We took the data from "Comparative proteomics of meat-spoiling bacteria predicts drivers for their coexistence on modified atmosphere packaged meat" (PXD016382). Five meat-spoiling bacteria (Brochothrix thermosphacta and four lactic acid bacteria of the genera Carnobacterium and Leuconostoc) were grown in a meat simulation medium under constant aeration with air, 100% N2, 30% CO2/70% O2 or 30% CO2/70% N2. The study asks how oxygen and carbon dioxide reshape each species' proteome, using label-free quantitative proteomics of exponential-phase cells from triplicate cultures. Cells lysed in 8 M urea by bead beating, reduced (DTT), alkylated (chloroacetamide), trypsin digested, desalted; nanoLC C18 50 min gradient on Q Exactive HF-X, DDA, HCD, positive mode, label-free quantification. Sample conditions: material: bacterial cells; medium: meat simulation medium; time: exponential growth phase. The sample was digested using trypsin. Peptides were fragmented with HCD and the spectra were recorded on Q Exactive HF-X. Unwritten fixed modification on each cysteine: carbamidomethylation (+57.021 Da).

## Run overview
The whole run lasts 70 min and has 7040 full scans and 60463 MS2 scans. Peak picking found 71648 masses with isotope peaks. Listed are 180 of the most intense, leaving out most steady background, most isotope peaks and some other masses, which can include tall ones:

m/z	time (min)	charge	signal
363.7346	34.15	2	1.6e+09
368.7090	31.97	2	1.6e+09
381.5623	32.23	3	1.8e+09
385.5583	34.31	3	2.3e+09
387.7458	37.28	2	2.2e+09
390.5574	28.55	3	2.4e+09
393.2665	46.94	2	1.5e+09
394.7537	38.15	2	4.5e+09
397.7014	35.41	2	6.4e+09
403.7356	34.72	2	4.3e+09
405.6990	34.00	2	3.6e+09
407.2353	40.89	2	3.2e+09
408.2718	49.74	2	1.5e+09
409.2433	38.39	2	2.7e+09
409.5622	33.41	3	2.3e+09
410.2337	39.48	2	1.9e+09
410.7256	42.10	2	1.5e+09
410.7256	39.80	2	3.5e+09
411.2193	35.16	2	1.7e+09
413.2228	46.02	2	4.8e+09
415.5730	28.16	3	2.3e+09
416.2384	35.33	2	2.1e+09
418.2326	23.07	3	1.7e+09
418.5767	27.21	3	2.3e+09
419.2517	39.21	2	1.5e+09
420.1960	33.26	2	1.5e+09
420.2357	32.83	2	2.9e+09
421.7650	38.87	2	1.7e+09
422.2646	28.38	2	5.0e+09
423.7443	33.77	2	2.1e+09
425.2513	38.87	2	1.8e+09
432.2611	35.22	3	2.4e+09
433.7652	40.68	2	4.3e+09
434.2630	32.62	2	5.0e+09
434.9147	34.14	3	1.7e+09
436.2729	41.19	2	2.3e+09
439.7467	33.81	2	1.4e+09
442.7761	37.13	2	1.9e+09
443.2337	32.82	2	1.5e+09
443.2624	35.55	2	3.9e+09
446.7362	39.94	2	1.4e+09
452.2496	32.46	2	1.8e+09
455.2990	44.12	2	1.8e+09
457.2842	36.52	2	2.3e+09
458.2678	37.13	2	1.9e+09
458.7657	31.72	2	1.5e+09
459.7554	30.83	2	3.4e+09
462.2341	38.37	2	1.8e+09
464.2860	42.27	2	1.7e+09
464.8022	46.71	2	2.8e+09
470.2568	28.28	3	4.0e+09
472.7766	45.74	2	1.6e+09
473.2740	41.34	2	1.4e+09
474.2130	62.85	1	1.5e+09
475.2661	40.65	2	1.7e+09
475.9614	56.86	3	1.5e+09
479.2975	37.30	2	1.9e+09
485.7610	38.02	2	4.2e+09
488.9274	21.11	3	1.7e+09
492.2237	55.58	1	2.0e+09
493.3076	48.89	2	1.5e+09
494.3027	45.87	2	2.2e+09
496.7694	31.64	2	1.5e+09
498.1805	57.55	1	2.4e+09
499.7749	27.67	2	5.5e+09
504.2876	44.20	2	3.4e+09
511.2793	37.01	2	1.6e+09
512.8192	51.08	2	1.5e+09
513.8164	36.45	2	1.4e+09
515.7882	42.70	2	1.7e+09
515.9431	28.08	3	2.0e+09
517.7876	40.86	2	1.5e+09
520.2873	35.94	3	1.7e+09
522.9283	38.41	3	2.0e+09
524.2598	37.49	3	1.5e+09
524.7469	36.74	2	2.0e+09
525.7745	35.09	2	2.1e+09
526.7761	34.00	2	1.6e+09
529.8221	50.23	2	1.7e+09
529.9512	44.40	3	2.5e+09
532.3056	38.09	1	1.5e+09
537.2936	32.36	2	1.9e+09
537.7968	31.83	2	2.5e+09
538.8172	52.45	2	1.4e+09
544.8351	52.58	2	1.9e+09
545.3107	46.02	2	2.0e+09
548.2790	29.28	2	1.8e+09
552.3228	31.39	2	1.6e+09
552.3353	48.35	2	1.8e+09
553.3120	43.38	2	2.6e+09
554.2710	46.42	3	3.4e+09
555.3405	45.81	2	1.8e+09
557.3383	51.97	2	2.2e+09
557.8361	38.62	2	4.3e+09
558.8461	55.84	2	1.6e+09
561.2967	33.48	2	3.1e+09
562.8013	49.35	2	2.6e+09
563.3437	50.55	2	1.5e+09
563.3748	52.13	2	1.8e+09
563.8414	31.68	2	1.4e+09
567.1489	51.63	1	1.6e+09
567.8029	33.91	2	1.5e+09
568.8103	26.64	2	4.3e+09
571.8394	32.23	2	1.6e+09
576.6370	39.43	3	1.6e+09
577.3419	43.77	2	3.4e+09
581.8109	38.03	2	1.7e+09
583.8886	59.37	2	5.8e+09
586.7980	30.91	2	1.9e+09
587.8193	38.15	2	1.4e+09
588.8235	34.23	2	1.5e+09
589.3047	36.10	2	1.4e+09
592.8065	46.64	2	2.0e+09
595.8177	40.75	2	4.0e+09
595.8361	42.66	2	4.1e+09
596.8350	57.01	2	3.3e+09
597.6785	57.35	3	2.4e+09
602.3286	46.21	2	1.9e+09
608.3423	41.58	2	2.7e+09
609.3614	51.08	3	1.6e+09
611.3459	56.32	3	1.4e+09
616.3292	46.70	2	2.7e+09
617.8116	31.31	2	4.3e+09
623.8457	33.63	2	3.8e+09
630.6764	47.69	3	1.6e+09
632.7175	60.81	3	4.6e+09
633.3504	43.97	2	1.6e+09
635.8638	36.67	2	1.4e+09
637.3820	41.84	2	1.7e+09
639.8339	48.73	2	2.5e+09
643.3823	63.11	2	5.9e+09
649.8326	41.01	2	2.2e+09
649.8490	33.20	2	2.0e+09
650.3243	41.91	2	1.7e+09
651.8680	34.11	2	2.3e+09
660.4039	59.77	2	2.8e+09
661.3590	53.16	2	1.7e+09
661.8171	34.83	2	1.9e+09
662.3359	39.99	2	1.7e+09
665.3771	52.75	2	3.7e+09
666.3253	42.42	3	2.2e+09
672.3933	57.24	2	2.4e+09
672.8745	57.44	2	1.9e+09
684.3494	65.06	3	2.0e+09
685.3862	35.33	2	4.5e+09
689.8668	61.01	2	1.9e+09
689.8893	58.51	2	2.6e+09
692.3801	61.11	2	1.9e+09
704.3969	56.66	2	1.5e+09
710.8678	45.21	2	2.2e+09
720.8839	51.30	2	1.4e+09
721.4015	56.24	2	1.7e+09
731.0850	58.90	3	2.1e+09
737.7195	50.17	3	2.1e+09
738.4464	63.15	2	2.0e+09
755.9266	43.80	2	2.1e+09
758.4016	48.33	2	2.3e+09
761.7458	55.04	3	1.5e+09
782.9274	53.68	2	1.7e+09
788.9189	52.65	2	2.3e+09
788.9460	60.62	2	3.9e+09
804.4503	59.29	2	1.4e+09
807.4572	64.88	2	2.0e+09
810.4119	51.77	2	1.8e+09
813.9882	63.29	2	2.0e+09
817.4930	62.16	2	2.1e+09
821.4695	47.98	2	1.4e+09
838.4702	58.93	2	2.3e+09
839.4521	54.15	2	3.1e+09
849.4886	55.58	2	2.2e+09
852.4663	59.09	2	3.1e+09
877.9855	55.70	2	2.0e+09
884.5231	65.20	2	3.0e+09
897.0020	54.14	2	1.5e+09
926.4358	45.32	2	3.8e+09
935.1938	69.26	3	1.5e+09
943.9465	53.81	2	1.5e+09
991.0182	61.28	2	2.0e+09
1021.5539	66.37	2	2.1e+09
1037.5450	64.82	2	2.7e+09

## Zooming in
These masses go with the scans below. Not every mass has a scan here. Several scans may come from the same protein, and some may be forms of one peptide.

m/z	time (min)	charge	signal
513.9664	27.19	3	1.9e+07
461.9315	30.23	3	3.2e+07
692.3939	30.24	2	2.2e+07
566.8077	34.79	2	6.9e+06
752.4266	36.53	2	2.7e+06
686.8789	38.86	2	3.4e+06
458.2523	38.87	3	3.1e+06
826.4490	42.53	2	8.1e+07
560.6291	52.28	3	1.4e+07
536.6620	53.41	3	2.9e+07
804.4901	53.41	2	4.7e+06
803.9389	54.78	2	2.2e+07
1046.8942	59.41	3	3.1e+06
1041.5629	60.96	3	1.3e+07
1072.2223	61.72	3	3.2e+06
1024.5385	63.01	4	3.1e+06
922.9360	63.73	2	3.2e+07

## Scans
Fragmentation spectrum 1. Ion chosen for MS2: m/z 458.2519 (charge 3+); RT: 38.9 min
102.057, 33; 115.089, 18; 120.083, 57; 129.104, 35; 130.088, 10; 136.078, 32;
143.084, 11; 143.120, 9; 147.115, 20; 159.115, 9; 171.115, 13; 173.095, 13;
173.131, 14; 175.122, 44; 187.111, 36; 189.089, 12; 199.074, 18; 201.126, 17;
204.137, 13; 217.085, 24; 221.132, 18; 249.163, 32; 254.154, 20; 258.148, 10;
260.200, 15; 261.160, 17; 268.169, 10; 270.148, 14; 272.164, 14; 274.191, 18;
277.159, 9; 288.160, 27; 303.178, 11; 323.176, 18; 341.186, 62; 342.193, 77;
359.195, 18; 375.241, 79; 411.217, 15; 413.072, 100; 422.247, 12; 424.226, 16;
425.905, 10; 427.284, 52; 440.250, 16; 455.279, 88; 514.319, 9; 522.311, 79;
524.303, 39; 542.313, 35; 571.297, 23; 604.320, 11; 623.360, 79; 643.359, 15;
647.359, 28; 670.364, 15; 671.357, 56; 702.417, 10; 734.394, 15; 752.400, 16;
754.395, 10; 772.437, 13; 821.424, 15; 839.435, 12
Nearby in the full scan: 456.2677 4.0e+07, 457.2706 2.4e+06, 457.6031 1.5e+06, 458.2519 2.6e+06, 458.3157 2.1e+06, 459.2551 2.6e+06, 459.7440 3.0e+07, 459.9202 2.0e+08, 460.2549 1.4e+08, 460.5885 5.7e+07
Assigned peaks: 120.08 = imm. F; 187.11 = y2-NH3; 129.10 = y1-H2O; 136.08 = imm. Y; 571.30 = y5; 147.12 = y1; 261.16 = y3; 424.23 = y4; 670.36 = y6; 204.14 = y2; 604.32 = b5; 130.09 = y1-NH3
Possible peptides: {"M[Oxidation]KQTVVVFYGGK": 0.90}

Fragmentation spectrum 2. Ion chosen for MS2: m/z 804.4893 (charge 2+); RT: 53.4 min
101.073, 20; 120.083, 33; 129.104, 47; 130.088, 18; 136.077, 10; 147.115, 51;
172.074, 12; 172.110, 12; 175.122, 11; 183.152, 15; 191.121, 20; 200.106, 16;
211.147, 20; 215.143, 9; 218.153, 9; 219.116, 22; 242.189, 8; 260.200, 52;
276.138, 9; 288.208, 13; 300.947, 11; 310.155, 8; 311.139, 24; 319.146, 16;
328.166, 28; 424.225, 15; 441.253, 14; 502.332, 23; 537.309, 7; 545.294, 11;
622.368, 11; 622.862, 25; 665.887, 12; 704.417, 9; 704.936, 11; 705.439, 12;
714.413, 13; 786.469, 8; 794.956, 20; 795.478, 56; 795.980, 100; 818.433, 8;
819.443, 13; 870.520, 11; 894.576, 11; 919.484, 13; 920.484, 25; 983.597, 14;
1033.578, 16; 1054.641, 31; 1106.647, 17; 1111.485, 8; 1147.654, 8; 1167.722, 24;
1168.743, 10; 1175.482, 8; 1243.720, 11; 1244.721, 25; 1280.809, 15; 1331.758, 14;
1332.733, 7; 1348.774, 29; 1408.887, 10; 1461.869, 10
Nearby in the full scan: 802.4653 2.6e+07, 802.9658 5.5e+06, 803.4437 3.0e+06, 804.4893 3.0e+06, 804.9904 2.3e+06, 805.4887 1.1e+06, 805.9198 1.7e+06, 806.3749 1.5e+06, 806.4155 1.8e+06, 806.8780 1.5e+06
Assigned peaks: 795.98 = precursor-NH3^2; 795.48 = precursor-H2O^2; 260.20 = y2; 147.12 = y1; 129.10 = y1-H2O; 1054.64 = y9; 1348.77 = b12; 328.17 = b3; 1167.72 = y10; 311.14 = b3-NH3; 502.33 = y4; 101.07 = a1; 130.09 = y1-NH3; 1106.65 = b10; 200.11 = b2; 424.23 = b4-NH3; 1280.81 = y11; 1331.76 = b12-NH3; 983.60 = y8; 441.25 = b4; 714.41 = y6; 665.89 = b12-H2O^2; 705.44 = y12^2 isotope; 172.11 = a2; 870.52 = y7; 894.58 = b8; 704.94 = y12^2; 1408.89 = y12; 1461.87 = b13; 242.19 = y2-H2O; 310.16 = b3-H2O; 537.31 = b5-NH3
Possible peptides: {"QAQLLALRPDLEIK": 0.99}

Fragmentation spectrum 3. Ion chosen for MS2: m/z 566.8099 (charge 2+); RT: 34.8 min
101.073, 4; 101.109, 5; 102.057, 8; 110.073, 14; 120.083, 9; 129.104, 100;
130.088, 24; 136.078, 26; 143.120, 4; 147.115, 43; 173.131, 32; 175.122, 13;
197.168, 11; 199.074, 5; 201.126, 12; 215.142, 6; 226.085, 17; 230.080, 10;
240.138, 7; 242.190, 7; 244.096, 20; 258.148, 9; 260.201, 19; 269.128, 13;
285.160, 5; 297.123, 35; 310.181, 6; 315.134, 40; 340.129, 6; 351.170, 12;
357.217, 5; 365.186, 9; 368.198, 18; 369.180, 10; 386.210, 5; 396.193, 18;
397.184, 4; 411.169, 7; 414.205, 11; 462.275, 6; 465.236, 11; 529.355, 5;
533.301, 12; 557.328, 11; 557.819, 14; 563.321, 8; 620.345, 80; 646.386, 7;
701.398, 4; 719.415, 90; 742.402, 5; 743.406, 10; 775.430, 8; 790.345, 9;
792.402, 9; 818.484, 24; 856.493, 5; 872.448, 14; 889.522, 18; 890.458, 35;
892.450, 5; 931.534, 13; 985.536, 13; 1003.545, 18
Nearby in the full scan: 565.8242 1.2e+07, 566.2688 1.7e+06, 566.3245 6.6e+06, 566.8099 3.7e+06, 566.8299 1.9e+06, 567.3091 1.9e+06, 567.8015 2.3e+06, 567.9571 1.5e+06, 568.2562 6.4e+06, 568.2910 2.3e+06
Assigned peaks: 719.42 = y7; 620.35 = y6; 315.13 = b3; 297.12 = b3-H2O; 173.13 = int SL-CO; 818.48 = y8; 244.10 = b2; 396.19 = b4-H2O; 889.52 = y9; 226.09 = b2-H2O; 175.12 = y1; 201.13 = int SL; 414.21 = b4; 258.15 = int VGT; 102.06 = a1; 563.32 = y5; 240.14 = int VGT-H2O; 462.28 = y4; 386.21 = a4; 357.22 = int VVGT; 285.16 = int NAV; 701.40 = y7-H2O
Possible peptides: {"ENAVVGTSSLR": 0.99}

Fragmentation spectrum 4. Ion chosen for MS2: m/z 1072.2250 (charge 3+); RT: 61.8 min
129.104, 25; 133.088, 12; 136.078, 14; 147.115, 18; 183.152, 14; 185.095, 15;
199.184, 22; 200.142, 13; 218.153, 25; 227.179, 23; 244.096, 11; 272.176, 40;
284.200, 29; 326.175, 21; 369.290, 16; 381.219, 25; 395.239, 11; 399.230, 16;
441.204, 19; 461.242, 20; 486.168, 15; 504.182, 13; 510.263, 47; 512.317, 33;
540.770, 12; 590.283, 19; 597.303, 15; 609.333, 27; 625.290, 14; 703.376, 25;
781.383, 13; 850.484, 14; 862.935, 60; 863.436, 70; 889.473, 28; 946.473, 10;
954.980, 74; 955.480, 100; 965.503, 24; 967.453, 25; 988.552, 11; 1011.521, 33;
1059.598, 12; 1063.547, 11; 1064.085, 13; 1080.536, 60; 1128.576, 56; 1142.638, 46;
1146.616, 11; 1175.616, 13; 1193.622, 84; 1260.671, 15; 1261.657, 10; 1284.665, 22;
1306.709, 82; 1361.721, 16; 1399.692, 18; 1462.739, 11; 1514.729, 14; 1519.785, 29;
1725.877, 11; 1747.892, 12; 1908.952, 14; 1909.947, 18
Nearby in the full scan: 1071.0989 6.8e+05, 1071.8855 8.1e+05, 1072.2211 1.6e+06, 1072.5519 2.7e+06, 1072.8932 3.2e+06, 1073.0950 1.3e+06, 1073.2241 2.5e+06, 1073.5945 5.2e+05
Assigned peaks: 955.48 = y17^2 isotope; 1193.62 = b11; 1306.71 = b12; 954.98 = y17^2; 863.44 = y15^2 isotope; 862.94 = y15^2; 1080.54 = b10; 1128.58 = y9; 510.26 = y4; 1011.52 = y18^2; 609.33 = y5; 967.45 = b9; 129.10 = y1-H2O; 381.22 = y3; 218.15 = y2; 965.50 = y8; 227.18 = int LI; 199.18 = int LI-CO; 1284.67 = y11; 326.18 = int PLD; 441.20 = int PLDD; 1909.95 = y17 isotope; 147.12 = y1; 1399.69 = y12; 185.10 = int PS; 1908.95 = y17; 1514.73 = y13; 850.48 = y7; 136.08 = imm. Y; 625.29 = int PSPLDD; 200.14 = b2; 1175.62 = b11-H2O; 540.77 = b10^2; 244.10 = int DQ; 946.47 = y17-NH3^2
Possible peptides: {"AKYADTSTELIIPSPLDDGVYDQIVEYAK": 0.99}

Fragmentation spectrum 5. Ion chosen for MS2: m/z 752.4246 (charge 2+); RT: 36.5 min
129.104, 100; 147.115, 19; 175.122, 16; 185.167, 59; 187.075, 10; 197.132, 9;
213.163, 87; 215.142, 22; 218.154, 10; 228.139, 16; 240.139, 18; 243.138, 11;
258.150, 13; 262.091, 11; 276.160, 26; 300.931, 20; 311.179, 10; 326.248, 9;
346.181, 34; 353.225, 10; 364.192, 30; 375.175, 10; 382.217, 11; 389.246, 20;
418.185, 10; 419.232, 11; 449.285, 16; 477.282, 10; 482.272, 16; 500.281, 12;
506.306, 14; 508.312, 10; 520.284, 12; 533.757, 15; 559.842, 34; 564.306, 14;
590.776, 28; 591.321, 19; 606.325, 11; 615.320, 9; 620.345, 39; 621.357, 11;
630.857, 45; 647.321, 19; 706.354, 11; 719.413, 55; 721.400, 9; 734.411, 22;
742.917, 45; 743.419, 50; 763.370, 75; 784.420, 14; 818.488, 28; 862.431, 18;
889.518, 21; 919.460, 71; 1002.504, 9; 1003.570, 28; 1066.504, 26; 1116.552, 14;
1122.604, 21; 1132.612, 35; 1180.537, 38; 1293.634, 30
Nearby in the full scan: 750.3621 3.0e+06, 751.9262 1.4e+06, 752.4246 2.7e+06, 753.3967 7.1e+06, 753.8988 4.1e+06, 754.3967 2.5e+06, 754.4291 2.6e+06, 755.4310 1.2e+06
Assigned peaks: 719.41 = y7; 743.42 = precursor-NH3^2; 630.86 = y12^2; 742.92 = precursor-H2O^2; 620.35 = y6; 1132.61 = y11; 1003.57 = y10; 818.49 = y8; 215.14 = a2; 889.52 = y9; 240.14 = int VGT-H2O; 175.12 = y1; 482.27 = b4-H2O; 784.42 = b7; 258.15 = int VGT; 500.28 = b4; 243.14 = b2; 353.23 = b3-H2O
Possible peptides: {"ELKENAVVGTSSLR picked at isotope +1": 0.99}

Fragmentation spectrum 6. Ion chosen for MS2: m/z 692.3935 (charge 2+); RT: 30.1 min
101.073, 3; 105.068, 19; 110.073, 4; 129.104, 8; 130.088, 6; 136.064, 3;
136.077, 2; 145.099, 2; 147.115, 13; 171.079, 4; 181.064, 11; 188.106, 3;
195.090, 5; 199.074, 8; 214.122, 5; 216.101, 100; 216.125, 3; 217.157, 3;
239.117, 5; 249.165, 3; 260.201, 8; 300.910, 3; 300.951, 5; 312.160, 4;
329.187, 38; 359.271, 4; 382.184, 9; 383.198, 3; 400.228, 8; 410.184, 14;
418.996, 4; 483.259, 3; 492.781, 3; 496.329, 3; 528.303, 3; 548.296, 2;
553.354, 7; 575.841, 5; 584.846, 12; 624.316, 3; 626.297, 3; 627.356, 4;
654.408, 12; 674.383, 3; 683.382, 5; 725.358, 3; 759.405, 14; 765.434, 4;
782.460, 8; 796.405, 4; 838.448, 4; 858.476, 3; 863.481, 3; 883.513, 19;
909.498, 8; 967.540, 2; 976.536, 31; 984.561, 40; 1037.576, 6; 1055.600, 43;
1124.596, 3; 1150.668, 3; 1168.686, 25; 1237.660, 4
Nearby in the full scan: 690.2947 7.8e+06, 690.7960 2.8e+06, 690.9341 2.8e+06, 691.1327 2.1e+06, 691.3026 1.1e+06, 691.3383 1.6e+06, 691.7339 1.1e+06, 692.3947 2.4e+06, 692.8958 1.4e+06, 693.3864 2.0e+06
Assigned peaks: 216.10 = b2; 1055.60 = y10; 984.56 = y9; 329.19 = b3; 1168.69 = y11; 883.51 = y8; 147.12 = y1; 654.41 = y6; 584.85 = y11^2; 400.23 = b4; 260.20 = y2; 129.10 = y1-H2O; 782.46 = y7; 199.07 = b2-NH3; 553.35 = y5; 130.09 = y1-NH3; 683.38 = precursor-H2O^2; 575.84 = y11-H2O^2; 195.09 = int GH; 312.16 = b3-NH3; 359.27 = y3; 110.07 = imm. H; 765.43 = y7-NH3; 1237.66 = b12; 1150.67 = y11-H2O; 188.11 = a2; 383.20 = b4-NH3; 528.30 = y10^2; 492.78 = y9^2; 496.33 = y4; 483.26 = b5-H2O; 101.07 = imm. Q; 967.54 = y9-NH3
Possible peptides: {"SQLATTQTGHVIK": 0.99}

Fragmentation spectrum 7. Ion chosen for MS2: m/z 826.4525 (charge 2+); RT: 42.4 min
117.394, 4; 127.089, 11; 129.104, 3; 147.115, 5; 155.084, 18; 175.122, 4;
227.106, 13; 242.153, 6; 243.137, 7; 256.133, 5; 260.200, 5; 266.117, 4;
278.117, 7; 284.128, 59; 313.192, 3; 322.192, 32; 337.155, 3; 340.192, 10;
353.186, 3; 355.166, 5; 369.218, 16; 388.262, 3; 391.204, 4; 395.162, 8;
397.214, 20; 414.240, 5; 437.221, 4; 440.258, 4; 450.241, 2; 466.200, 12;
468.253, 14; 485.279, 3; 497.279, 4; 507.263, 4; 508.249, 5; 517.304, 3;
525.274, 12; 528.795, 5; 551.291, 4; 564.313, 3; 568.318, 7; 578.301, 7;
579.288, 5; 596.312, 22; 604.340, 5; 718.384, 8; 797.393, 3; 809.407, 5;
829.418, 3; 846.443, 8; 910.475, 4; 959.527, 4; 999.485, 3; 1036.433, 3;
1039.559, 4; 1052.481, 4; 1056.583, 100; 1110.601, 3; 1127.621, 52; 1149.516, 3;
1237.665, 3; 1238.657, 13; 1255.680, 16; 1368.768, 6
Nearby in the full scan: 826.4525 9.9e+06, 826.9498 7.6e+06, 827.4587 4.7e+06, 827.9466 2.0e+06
Assigned peaks: 1056.58 = y9; 284.13 = b3; 1127.62 = y10; 596.31 = b6; 397.21 = b4; 155.08 = b2; 1255.68 = y11; 369.22 = a4; 468.25 = int PELQ; 1238.66 = y11-NH3; 227.11 = int PE; 525.27 = b5; 127.09 = a2; 340.19 = int PEL; 718.38 = y6; 846.44 = y7; 243.14 = int EL; 578.30 = b6-H2O; 568.32 = a6; 242.15 = int LQ; 1368.77 = y12; 604.34 = y5; 508.25 = b5-NH3; 528.80 = y9^2; 256.13 = a3; 147.12 = y1; 260.20 = y2; 579.29 = b6-NH3; 507.26 = b5-H2O; 497.28 = a5; 266.12 = b3-H2O; 1039.56 = y9-NH3; 959.53 = y8; 388.26 = y3; 564.31 = y10^2; 313.19 = int LQA; 1110.60 = y10-NH3; 829.42 = y7-NH3; 517.30 = y4; 129.10 = y1-H2O; 1237.67 = y11-H2O
Possible peptides: {"GPELQAPIQNSEQLK": 0.99}

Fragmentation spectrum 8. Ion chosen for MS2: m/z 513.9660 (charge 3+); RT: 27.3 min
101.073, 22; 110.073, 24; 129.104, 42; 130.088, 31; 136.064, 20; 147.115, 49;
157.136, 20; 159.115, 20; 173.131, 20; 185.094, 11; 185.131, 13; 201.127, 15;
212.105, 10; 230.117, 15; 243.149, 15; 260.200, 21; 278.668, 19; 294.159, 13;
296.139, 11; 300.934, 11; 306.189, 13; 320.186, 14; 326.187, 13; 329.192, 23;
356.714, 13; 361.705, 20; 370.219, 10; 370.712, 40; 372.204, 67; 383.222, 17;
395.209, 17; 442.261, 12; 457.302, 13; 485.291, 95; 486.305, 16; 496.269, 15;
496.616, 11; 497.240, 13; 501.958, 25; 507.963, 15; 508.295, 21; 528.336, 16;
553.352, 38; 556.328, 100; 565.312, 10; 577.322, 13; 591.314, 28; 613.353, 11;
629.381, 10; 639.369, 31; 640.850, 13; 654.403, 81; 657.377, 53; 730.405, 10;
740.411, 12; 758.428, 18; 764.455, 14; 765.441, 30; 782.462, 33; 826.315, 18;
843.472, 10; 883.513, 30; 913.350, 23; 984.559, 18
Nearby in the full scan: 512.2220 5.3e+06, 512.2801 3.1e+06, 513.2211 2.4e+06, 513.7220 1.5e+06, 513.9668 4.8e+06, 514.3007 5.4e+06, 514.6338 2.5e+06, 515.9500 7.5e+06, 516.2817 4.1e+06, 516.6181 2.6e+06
Relative to scan 6, this peptide measures about 156.10 Da heavier. Recurring here: scan 6's y1, y2, y5, y6, y7, y8 and y9. Moved by the same mass: scan 6's b2 to 372.20 (b3 here), b3 to 485.29 (b4 here), b4 to 556.33 (b5 here).
Assigned peaks: 556.33 = b5; 485.29 = b4; 654.40 = y6; 372.20 = b3; 657.38 = b6; 147.12 = y1; 129.10 = y1-H2O; 370.71 = b7-H2O^2; 553.35 = y5; 782.46 = y7; 639.37 = b6-H2O; 130.09 = y1-NH3; 765.44 = y7-NH3; 883.51 = y8; 591.31 = b11^2; 110.07 = imm. H; 329.19 = b6^2; 101.07 = imm. Q; 508.30 = precursor-NH3^3; 260.20 = y2; 157.14 = int LA-CO; 278.67 = b5^2; 984.56 = y9; 758.43 = b7; 383.22 = y7-NH3^2; 395.21 = int TGHV; 528.34 = a5; 507.96 = precursor-H2O^3; 230.12 = int TQ; 243.15 = b4^2; 320.19 = b6-H2O^2; 764.46 = y7-H2O; 640.85 = b12^2; 294.16 = int GHV; 185.13 = int LA; 442.26 = y8^2; 740.41 = b7-H2O; 296.14 = int TGH; 212.11 = int TQ-H2O; 629.38 = a6
Possible peptides: {"RSQLATTQTGHVIK": 0.99}

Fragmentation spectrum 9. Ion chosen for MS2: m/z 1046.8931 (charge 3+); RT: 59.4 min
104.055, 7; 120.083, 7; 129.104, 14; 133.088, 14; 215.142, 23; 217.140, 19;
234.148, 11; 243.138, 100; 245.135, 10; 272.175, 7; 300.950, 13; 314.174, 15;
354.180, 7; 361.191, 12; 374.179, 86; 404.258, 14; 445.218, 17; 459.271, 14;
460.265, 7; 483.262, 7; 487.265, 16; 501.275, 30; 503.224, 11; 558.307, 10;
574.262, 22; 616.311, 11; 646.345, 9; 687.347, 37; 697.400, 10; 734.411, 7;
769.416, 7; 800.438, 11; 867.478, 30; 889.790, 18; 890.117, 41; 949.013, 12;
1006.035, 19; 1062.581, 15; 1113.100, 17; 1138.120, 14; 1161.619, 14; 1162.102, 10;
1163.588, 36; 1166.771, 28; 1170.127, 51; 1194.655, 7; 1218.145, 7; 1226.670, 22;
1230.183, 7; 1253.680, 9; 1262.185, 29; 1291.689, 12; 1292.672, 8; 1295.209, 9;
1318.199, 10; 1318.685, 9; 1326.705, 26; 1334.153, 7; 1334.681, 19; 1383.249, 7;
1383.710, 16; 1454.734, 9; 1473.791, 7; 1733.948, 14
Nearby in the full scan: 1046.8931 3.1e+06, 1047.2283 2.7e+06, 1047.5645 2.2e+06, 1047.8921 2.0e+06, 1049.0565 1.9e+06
Assigned peaks: 243.14 = b2; 374.18 = b3; 1170.13 = y22^2; 687.35 = b6; 1163.59 = y12; 867.48 = y17^2; 1262.19 = y24^2; 1326.71 = y25^2; 215.14 = a2; 1226.67 = y23^2; 217.14 = int MI-CO; 1006.04 = y19^2; 445.22 = int MIEA; 1113.10 = y21^2; 487.27 = b4; 314.17 = int IEA; 1062.58 = y20^2; 1161.62 = y22-NH3^2; 1733.95 = y17; 129.10 = y1-H2O; 459.27 = a4; 1138.12 = y22-CH4SO^2; 404.26 = y4; 1291.69 = y13; 949.01 = y18^2; 616.31 = b5; 503.22 = int EMIE; 234.15 = y2; 800.44 = b7; 245.14 = int MI; 1318.20 = y25-NH3^2; 646.35 = y13^2; 1318.69 = b24^2; 1253.68 = y24-NH3^2; 1218.15 = y23-NH3^2; 1383.25 = y26^2; 769.42 = y15^2; 1230.18 = y24-CH4SO^2; 104.06 = imm. M; 120.08 = imm. F; 734.41 = y8
Possible peptides: {"LEMIEAINTLNYPVFVKPANM[Oxidation]GSSVGISK": 0.99}

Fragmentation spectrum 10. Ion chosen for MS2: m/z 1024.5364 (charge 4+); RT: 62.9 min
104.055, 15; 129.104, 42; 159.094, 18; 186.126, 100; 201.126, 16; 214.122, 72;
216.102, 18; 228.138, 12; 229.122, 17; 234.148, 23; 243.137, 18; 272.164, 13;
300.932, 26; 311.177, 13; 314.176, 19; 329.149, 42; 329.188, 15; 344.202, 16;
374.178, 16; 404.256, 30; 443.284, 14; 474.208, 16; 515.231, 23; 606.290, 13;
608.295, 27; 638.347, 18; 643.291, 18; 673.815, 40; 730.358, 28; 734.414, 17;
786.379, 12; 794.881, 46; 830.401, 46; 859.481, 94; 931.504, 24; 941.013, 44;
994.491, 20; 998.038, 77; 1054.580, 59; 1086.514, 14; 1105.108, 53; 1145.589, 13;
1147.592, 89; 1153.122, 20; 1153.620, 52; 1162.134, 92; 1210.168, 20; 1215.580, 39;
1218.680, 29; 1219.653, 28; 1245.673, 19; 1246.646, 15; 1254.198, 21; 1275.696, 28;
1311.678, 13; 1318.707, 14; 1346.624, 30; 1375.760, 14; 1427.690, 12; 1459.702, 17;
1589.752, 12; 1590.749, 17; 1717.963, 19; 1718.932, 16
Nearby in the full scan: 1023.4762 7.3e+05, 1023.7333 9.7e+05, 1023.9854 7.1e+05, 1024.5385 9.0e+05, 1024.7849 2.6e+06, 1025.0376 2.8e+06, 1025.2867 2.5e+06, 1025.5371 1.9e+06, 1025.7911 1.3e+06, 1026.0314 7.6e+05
Against scan 9, this peptide measures about 956.46 Da heavier. The peaks in common include that scan's y2, y4 and y8.
Assigned peaks: 186.13 = a2; 859.48 = y17^2; 1162.13 = y22^2; 1147.59 = y12; 998.04 = y19^2; 214.12 = b2; 1054.58 = y20^2; 1105.11 = y21^2; 1153.62 = y22-NH3^2; 830.40 = b14^2; 794.88 = b13^2; 941.01 = y18^2; 329.15 = b3; 129.10 = y1-H2O; 673.82 = b11^2; 1215.58 = b10; 404.26 = y4; 1346.62 = b11; 1218.68 = y23^2; 1275.70 = y13; 730.36 = b12^2; 608.30 = b10^2; 234.15 = y2; 515.23 = b4; 1254.20 = y24^2; 994.49 = b17^2; 1153.12 = y22-H2O^2; 1717.96 = y17; 314.18 = int IEA; 1245.67 = y24-NH3^2; 638.35 = y13^2; 243.14 = int LE; 216.10 = int NT; 159.09 = imm. W; 643.29 = b5; 734.41 = y8; 1459.70 = b12; 201.13 = int IS; 344.20 = int PVF; 374.18 = int LEM; 329.19 = int INT; 104.06 = imm. M; 1318.71 = y25^2; 311.18 = int INT-H2O; 228.14 = int IN
Possible peptides: {"NVDWQDSKLEMIEAINTLNYPVFVKPANMGSSVGISK": 0.99}

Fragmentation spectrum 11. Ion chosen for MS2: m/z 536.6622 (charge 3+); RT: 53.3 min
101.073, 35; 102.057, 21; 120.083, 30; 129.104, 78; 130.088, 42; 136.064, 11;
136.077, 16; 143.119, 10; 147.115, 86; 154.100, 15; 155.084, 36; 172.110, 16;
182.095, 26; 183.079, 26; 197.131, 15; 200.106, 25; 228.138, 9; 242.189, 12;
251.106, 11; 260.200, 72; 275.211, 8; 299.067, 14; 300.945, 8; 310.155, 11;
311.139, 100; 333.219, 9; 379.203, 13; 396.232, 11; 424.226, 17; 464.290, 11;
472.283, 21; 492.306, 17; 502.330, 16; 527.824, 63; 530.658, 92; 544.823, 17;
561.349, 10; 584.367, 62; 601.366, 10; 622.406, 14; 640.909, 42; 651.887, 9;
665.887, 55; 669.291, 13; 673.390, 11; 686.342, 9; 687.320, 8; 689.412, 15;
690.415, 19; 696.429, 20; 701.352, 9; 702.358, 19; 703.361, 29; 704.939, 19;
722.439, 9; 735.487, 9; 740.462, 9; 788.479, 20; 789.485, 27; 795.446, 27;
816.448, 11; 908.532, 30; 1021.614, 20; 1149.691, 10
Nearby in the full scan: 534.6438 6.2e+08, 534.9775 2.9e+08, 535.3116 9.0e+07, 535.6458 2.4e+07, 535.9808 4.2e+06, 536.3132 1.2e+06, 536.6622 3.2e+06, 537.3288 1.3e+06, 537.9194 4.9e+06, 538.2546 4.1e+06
The same neutral mass as scan 2, at another charge and at about the same time. The peaks in common include scan 2's b2, y1, y2, y4 and y12^2.
Assigned peaks: 311.14 = b3-NH3; 530.66 = precursor-H2O^3; 147.12 = y1; 129.10 = y1-H2O; 260.20 = y2; 527.82 = y9^2; 584.37 = y10^2; 665.89 = b12-H2O^2; 640.91 = y11^2; 130.09 = y1-NH3; 101.07 = a1; 182.10 = b2-H2O; 183.08 = b2-NH3; 200.11 = b2; 102.06 = imm. E; 696.43 = y12-NH3^2; 704.94 = y12^2; 544.82 = b10-H2O^2; 424.23 = b4-NH3; 492.31 = y8^2; 172.11 = a2; 502.33 = y4; 242.19 = y2-H2O; 310.16 = b3-H2O; 601.37 = b11-H2O^2; 740.46 = y13^2
Possible peptides: {"QAQLLALRPDLEIK": 0.99}

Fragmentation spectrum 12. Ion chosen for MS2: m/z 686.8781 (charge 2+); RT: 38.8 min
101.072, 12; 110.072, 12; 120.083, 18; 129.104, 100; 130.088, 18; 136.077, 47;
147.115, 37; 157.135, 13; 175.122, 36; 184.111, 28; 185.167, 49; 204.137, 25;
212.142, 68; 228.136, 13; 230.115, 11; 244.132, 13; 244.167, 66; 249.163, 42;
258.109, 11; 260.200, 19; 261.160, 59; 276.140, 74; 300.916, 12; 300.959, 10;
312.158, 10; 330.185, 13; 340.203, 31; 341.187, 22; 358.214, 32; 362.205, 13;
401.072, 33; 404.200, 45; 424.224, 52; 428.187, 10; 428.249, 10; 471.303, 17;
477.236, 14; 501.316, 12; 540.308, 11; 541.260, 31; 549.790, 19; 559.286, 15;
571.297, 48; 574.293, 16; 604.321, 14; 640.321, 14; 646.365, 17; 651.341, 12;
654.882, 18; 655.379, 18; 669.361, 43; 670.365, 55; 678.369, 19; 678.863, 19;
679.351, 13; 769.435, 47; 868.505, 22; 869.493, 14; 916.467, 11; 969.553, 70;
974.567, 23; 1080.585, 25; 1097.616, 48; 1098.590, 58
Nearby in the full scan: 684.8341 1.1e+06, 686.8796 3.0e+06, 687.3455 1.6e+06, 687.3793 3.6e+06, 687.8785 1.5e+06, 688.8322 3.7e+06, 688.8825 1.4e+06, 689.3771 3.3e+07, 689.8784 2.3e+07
The same neutral mass as scan 1, at another charge and at about the same time. Recurring here: that scan's b5, y1, y2, y3, y4, y5 and y6.
Assigned peaks: 129.10 = y1-H2O; 276.14 = b2; 969.55 = y9; 212.14 = b2-CH4SO; 261.16 = y3; 670.37 = y6; 424.22 = y4; 571.30 = y5; 1097.62 = y10; 136.08 = imm. Y; 769.44 = y7; 404.20 = b3; 147.12 = y1; 358.21 = int KQT; 340.20 = b3-CH4SO; 204.14 = y2; 1080.59 = y10-NH3; 868.51 = y8; 678.37 = precursor-NH3^2; 130.09 = y1-NH3; 655.38 = precursor-CH4SO^2 isotope; 120.08 = imm. F; 654.88 = precursor-CH4SO^2; 604.32 = b5; 244.13 = y3-NH3; 101.07 = imm. Q; 540.31 = y10-H2O^2; 230.12 = int QT
Possible peptides: {"M[Oxidation]KQTVVVFYGGK": 0.99}

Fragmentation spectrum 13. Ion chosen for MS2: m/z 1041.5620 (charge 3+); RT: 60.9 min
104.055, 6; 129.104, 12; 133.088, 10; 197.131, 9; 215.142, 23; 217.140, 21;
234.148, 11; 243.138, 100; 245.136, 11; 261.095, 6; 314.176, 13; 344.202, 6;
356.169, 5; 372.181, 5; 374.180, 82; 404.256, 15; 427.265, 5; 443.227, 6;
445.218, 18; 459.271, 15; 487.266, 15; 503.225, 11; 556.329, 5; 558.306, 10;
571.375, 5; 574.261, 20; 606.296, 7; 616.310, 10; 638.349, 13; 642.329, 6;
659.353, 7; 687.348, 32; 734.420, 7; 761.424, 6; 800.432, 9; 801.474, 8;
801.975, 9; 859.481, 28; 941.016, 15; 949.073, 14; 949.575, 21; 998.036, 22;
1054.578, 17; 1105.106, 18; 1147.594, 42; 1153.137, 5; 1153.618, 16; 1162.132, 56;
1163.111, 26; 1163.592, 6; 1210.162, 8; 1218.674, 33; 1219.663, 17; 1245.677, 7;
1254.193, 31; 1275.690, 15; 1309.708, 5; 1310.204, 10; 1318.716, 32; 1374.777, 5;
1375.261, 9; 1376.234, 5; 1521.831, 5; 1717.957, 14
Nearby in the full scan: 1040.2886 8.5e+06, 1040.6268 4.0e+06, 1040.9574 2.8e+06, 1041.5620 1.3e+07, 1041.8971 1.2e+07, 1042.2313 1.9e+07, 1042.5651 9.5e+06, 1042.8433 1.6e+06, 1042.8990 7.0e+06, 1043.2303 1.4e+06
Relative to scan 9, this peptide measures about 15.99 Da lighter. Recurring here: scan 9's b3, b4, b5, b6, b7, y2, y4 and y8. Moved by the same mass, divided by the ion's charge: that scan's y12 to 1147.59, y13 to 1275.69, y13^2 to 638.35, y15^2 to 761.42, y17 to 1717.96.
Assigned peaks: 243.14 = b2; 374.18 = b3; 1162.13 = y22^2; 1147.59 = y12; 1218.67 = y23^2; 687.35 = b6; 1318.72 = y25^2; 1254.19 = y24^2; 859.48 = y17^2; 215.14 = a2; 998.04 = y19^2; 217.14 = int MI-CO; 1105.11 = y21^2; 445.22 = int MIEA; 1054.58 = y20^2; 1153.62 = y22-NH3^2; 404.26 = y4; 487.27 = b4; 941.02 = y18^2; 1275.69 = y13; 459.27 = a4; 1717.96 = y17; 314.18 = int IEA; 638.35 = y13^2; 129.10 = y1-H2O; 503.23 = int EMIE; 234.15 = y2; 245.14 = int MI; 1310.20 = y25-NH3^2; 616.31 = b5; 800.43 = b7; 1375.26 = y26^2; 197.13 = int PV; 1210.16 = y23-NH3^2; 1245.68 = y24-NH3^2; 659.35 = a6; 734.42 = y8; 761.42 = y15^2; 104.06 = imm. M; 261.10 = int EM; 344.20 = int PVF; 356.17 = b3-H2O; 1309.71 = y25-H2O^2; 1521.83 = y15
Possible peptides: {"LEMIEAINTLNYPVFVKPANMGSSVGISK": 0.99}

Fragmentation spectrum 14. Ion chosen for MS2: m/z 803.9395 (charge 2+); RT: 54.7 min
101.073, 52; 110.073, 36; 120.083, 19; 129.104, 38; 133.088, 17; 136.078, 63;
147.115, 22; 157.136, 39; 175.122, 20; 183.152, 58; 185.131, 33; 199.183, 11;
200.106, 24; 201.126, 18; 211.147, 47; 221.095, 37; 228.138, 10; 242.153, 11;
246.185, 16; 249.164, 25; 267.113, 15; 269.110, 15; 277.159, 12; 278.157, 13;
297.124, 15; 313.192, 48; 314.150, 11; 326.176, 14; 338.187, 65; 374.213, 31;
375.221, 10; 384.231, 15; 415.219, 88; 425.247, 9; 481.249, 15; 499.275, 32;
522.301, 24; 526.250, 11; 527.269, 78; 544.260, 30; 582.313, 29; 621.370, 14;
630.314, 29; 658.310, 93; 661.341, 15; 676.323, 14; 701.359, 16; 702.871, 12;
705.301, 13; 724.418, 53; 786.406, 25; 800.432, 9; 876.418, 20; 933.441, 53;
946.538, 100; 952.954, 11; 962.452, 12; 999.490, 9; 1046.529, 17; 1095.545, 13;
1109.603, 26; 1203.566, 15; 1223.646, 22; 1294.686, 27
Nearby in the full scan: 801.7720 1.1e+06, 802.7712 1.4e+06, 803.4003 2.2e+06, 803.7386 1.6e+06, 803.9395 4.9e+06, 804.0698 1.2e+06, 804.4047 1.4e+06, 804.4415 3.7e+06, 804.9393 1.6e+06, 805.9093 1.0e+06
Assigned peaks: 946.54 = y8; 136.08 = imm. Y; 101.07 = imm. Q; 313.19 = b3; 157.14 = a2; 129.10 = y1-H2O; 185.13 = b2; 1294.69 = y11; 1109.60 = y9; 522.30 = y4; 147.12 = y1; 1223.65 = y10; 120.08 = imm. F; 246.19 = y2; 701.36 = int PEVVFE; 384.23 = b4; 481.25 = b5-NH3; 661.34 = b6; 326.18 = int PEV; 621.37 = y5; 702.87 = y12-H2O^2; 314.15 = int QAN; 425.25 = y7^2
Possible peptides: {"ALQANYPEVVFEVK": 0.99}
Likely interfering peptide: GVAQALADSDAYSIIGGGDSAAAAEK [z=3] - 228.14 = b3; 876.42 = y10; 933.44 = y11; 999.49 = b11; 1046.53 = y12

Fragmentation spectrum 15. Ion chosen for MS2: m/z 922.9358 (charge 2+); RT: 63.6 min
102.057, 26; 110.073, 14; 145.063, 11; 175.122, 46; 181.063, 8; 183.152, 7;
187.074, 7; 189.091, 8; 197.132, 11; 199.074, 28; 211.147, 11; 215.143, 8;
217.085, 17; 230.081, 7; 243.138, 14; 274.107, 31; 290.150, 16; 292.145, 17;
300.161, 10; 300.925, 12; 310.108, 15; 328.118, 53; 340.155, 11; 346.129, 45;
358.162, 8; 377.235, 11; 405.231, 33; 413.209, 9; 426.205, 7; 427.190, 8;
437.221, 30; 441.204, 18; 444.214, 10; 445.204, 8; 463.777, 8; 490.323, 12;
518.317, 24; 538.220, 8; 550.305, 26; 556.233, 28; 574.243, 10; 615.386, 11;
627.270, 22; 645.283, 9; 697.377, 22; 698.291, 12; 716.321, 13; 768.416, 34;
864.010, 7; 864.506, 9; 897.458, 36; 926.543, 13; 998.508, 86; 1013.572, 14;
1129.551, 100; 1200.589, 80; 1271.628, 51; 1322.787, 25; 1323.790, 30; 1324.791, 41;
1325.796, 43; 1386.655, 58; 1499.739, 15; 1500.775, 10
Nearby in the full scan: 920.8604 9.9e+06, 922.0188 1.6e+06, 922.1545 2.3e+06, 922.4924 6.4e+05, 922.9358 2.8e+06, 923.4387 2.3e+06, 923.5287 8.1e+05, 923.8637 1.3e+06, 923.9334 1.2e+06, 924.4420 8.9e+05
Assigned peaks: 1129.55 = y9; 998.51 = y8; 1200.59 = y10; 1386.66 = y12; 328.12 = b3-H2O; 1271.63 = y11; 175.12 = y1; 346.13 = b3; 897.46 = y7; 768.42 = y6; 437.22 = y3; 556.23 = b5-H2O; 199.07 = b2-H2O; 102.06 = a1; 550.31 = y4; 627.27 = b6-H2O; 697.38 = y5; 441.20 = b4-H2O; 217.09 = b2; 290.15 = y2; 1499.74 = y13; 243.14 = int EL; 716.32 = b7; 300.16 = int LDA; 574.24 = b5; 645.28 = b6; 189.09 = a2; 215.14 = int EL-CO; 187.07 = int DA
Possible peptides: {"ESELDAAMTEAFLFDR": 0.99}

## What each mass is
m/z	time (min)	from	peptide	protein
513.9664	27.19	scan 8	RSQLATTQTGHVIK	hemC
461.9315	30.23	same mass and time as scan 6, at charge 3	SQLATTQTGHVIK	hemC
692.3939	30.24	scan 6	SQLATTQTGHVIK	hemC
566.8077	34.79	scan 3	ENAVVGTSSLR	hemC
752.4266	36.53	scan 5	ELKENAVVGTSSLR picked at isotope +1	hemC
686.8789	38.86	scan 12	M[Oxidation]KQTVVVFYGGK	ddl
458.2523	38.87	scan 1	M[Oxidation]KQTVVVFYGGK	ddl
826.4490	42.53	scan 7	GPELQAPIQNSEQLK	ddl
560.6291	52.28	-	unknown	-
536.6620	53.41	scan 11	QAQLLALRPDLEIK	hemC
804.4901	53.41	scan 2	QAQLLALRPDLEIK	hemC
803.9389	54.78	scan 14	ALQANYPEVVFEVK	hemC
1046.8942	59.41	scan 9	LEMIEAINTLNYPVFVKPANM[Oxidation]GSSVGISK	ddl
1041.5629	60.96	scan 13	LEMIEAINTLNYPVFVKPANMGSSVGISK	ddl
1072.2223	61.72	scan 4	AKYADTSTELIIPSPLDDGVYDQIVEYAK	ddl
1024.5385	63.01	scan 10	NVDWQDSKLEMIEAINTLNYPVFVKPANMGSSVGISK	ddl
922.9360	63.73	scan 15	ESELDAAMTEAFLFDR	ddl

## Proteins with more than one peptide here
- Scans 1, 4, 7, 9, 10, 12, 13 and 15: 6 peptides of D-alanine--D-alanine ligase (ddl, A0A1D2KKK7). These scans cover residues 1-12, 51-65, 163-199, 203-218 and 263-291 of its 369 residues.
- Scans 2, 3, 5, 6, 8, 11 and 14: 6 peptides of Porphobilinogen deaminase (hemC, A0A1D2LKC4). These scans cover residues 11-38, 117-130 and 132-145 of its 308 residues.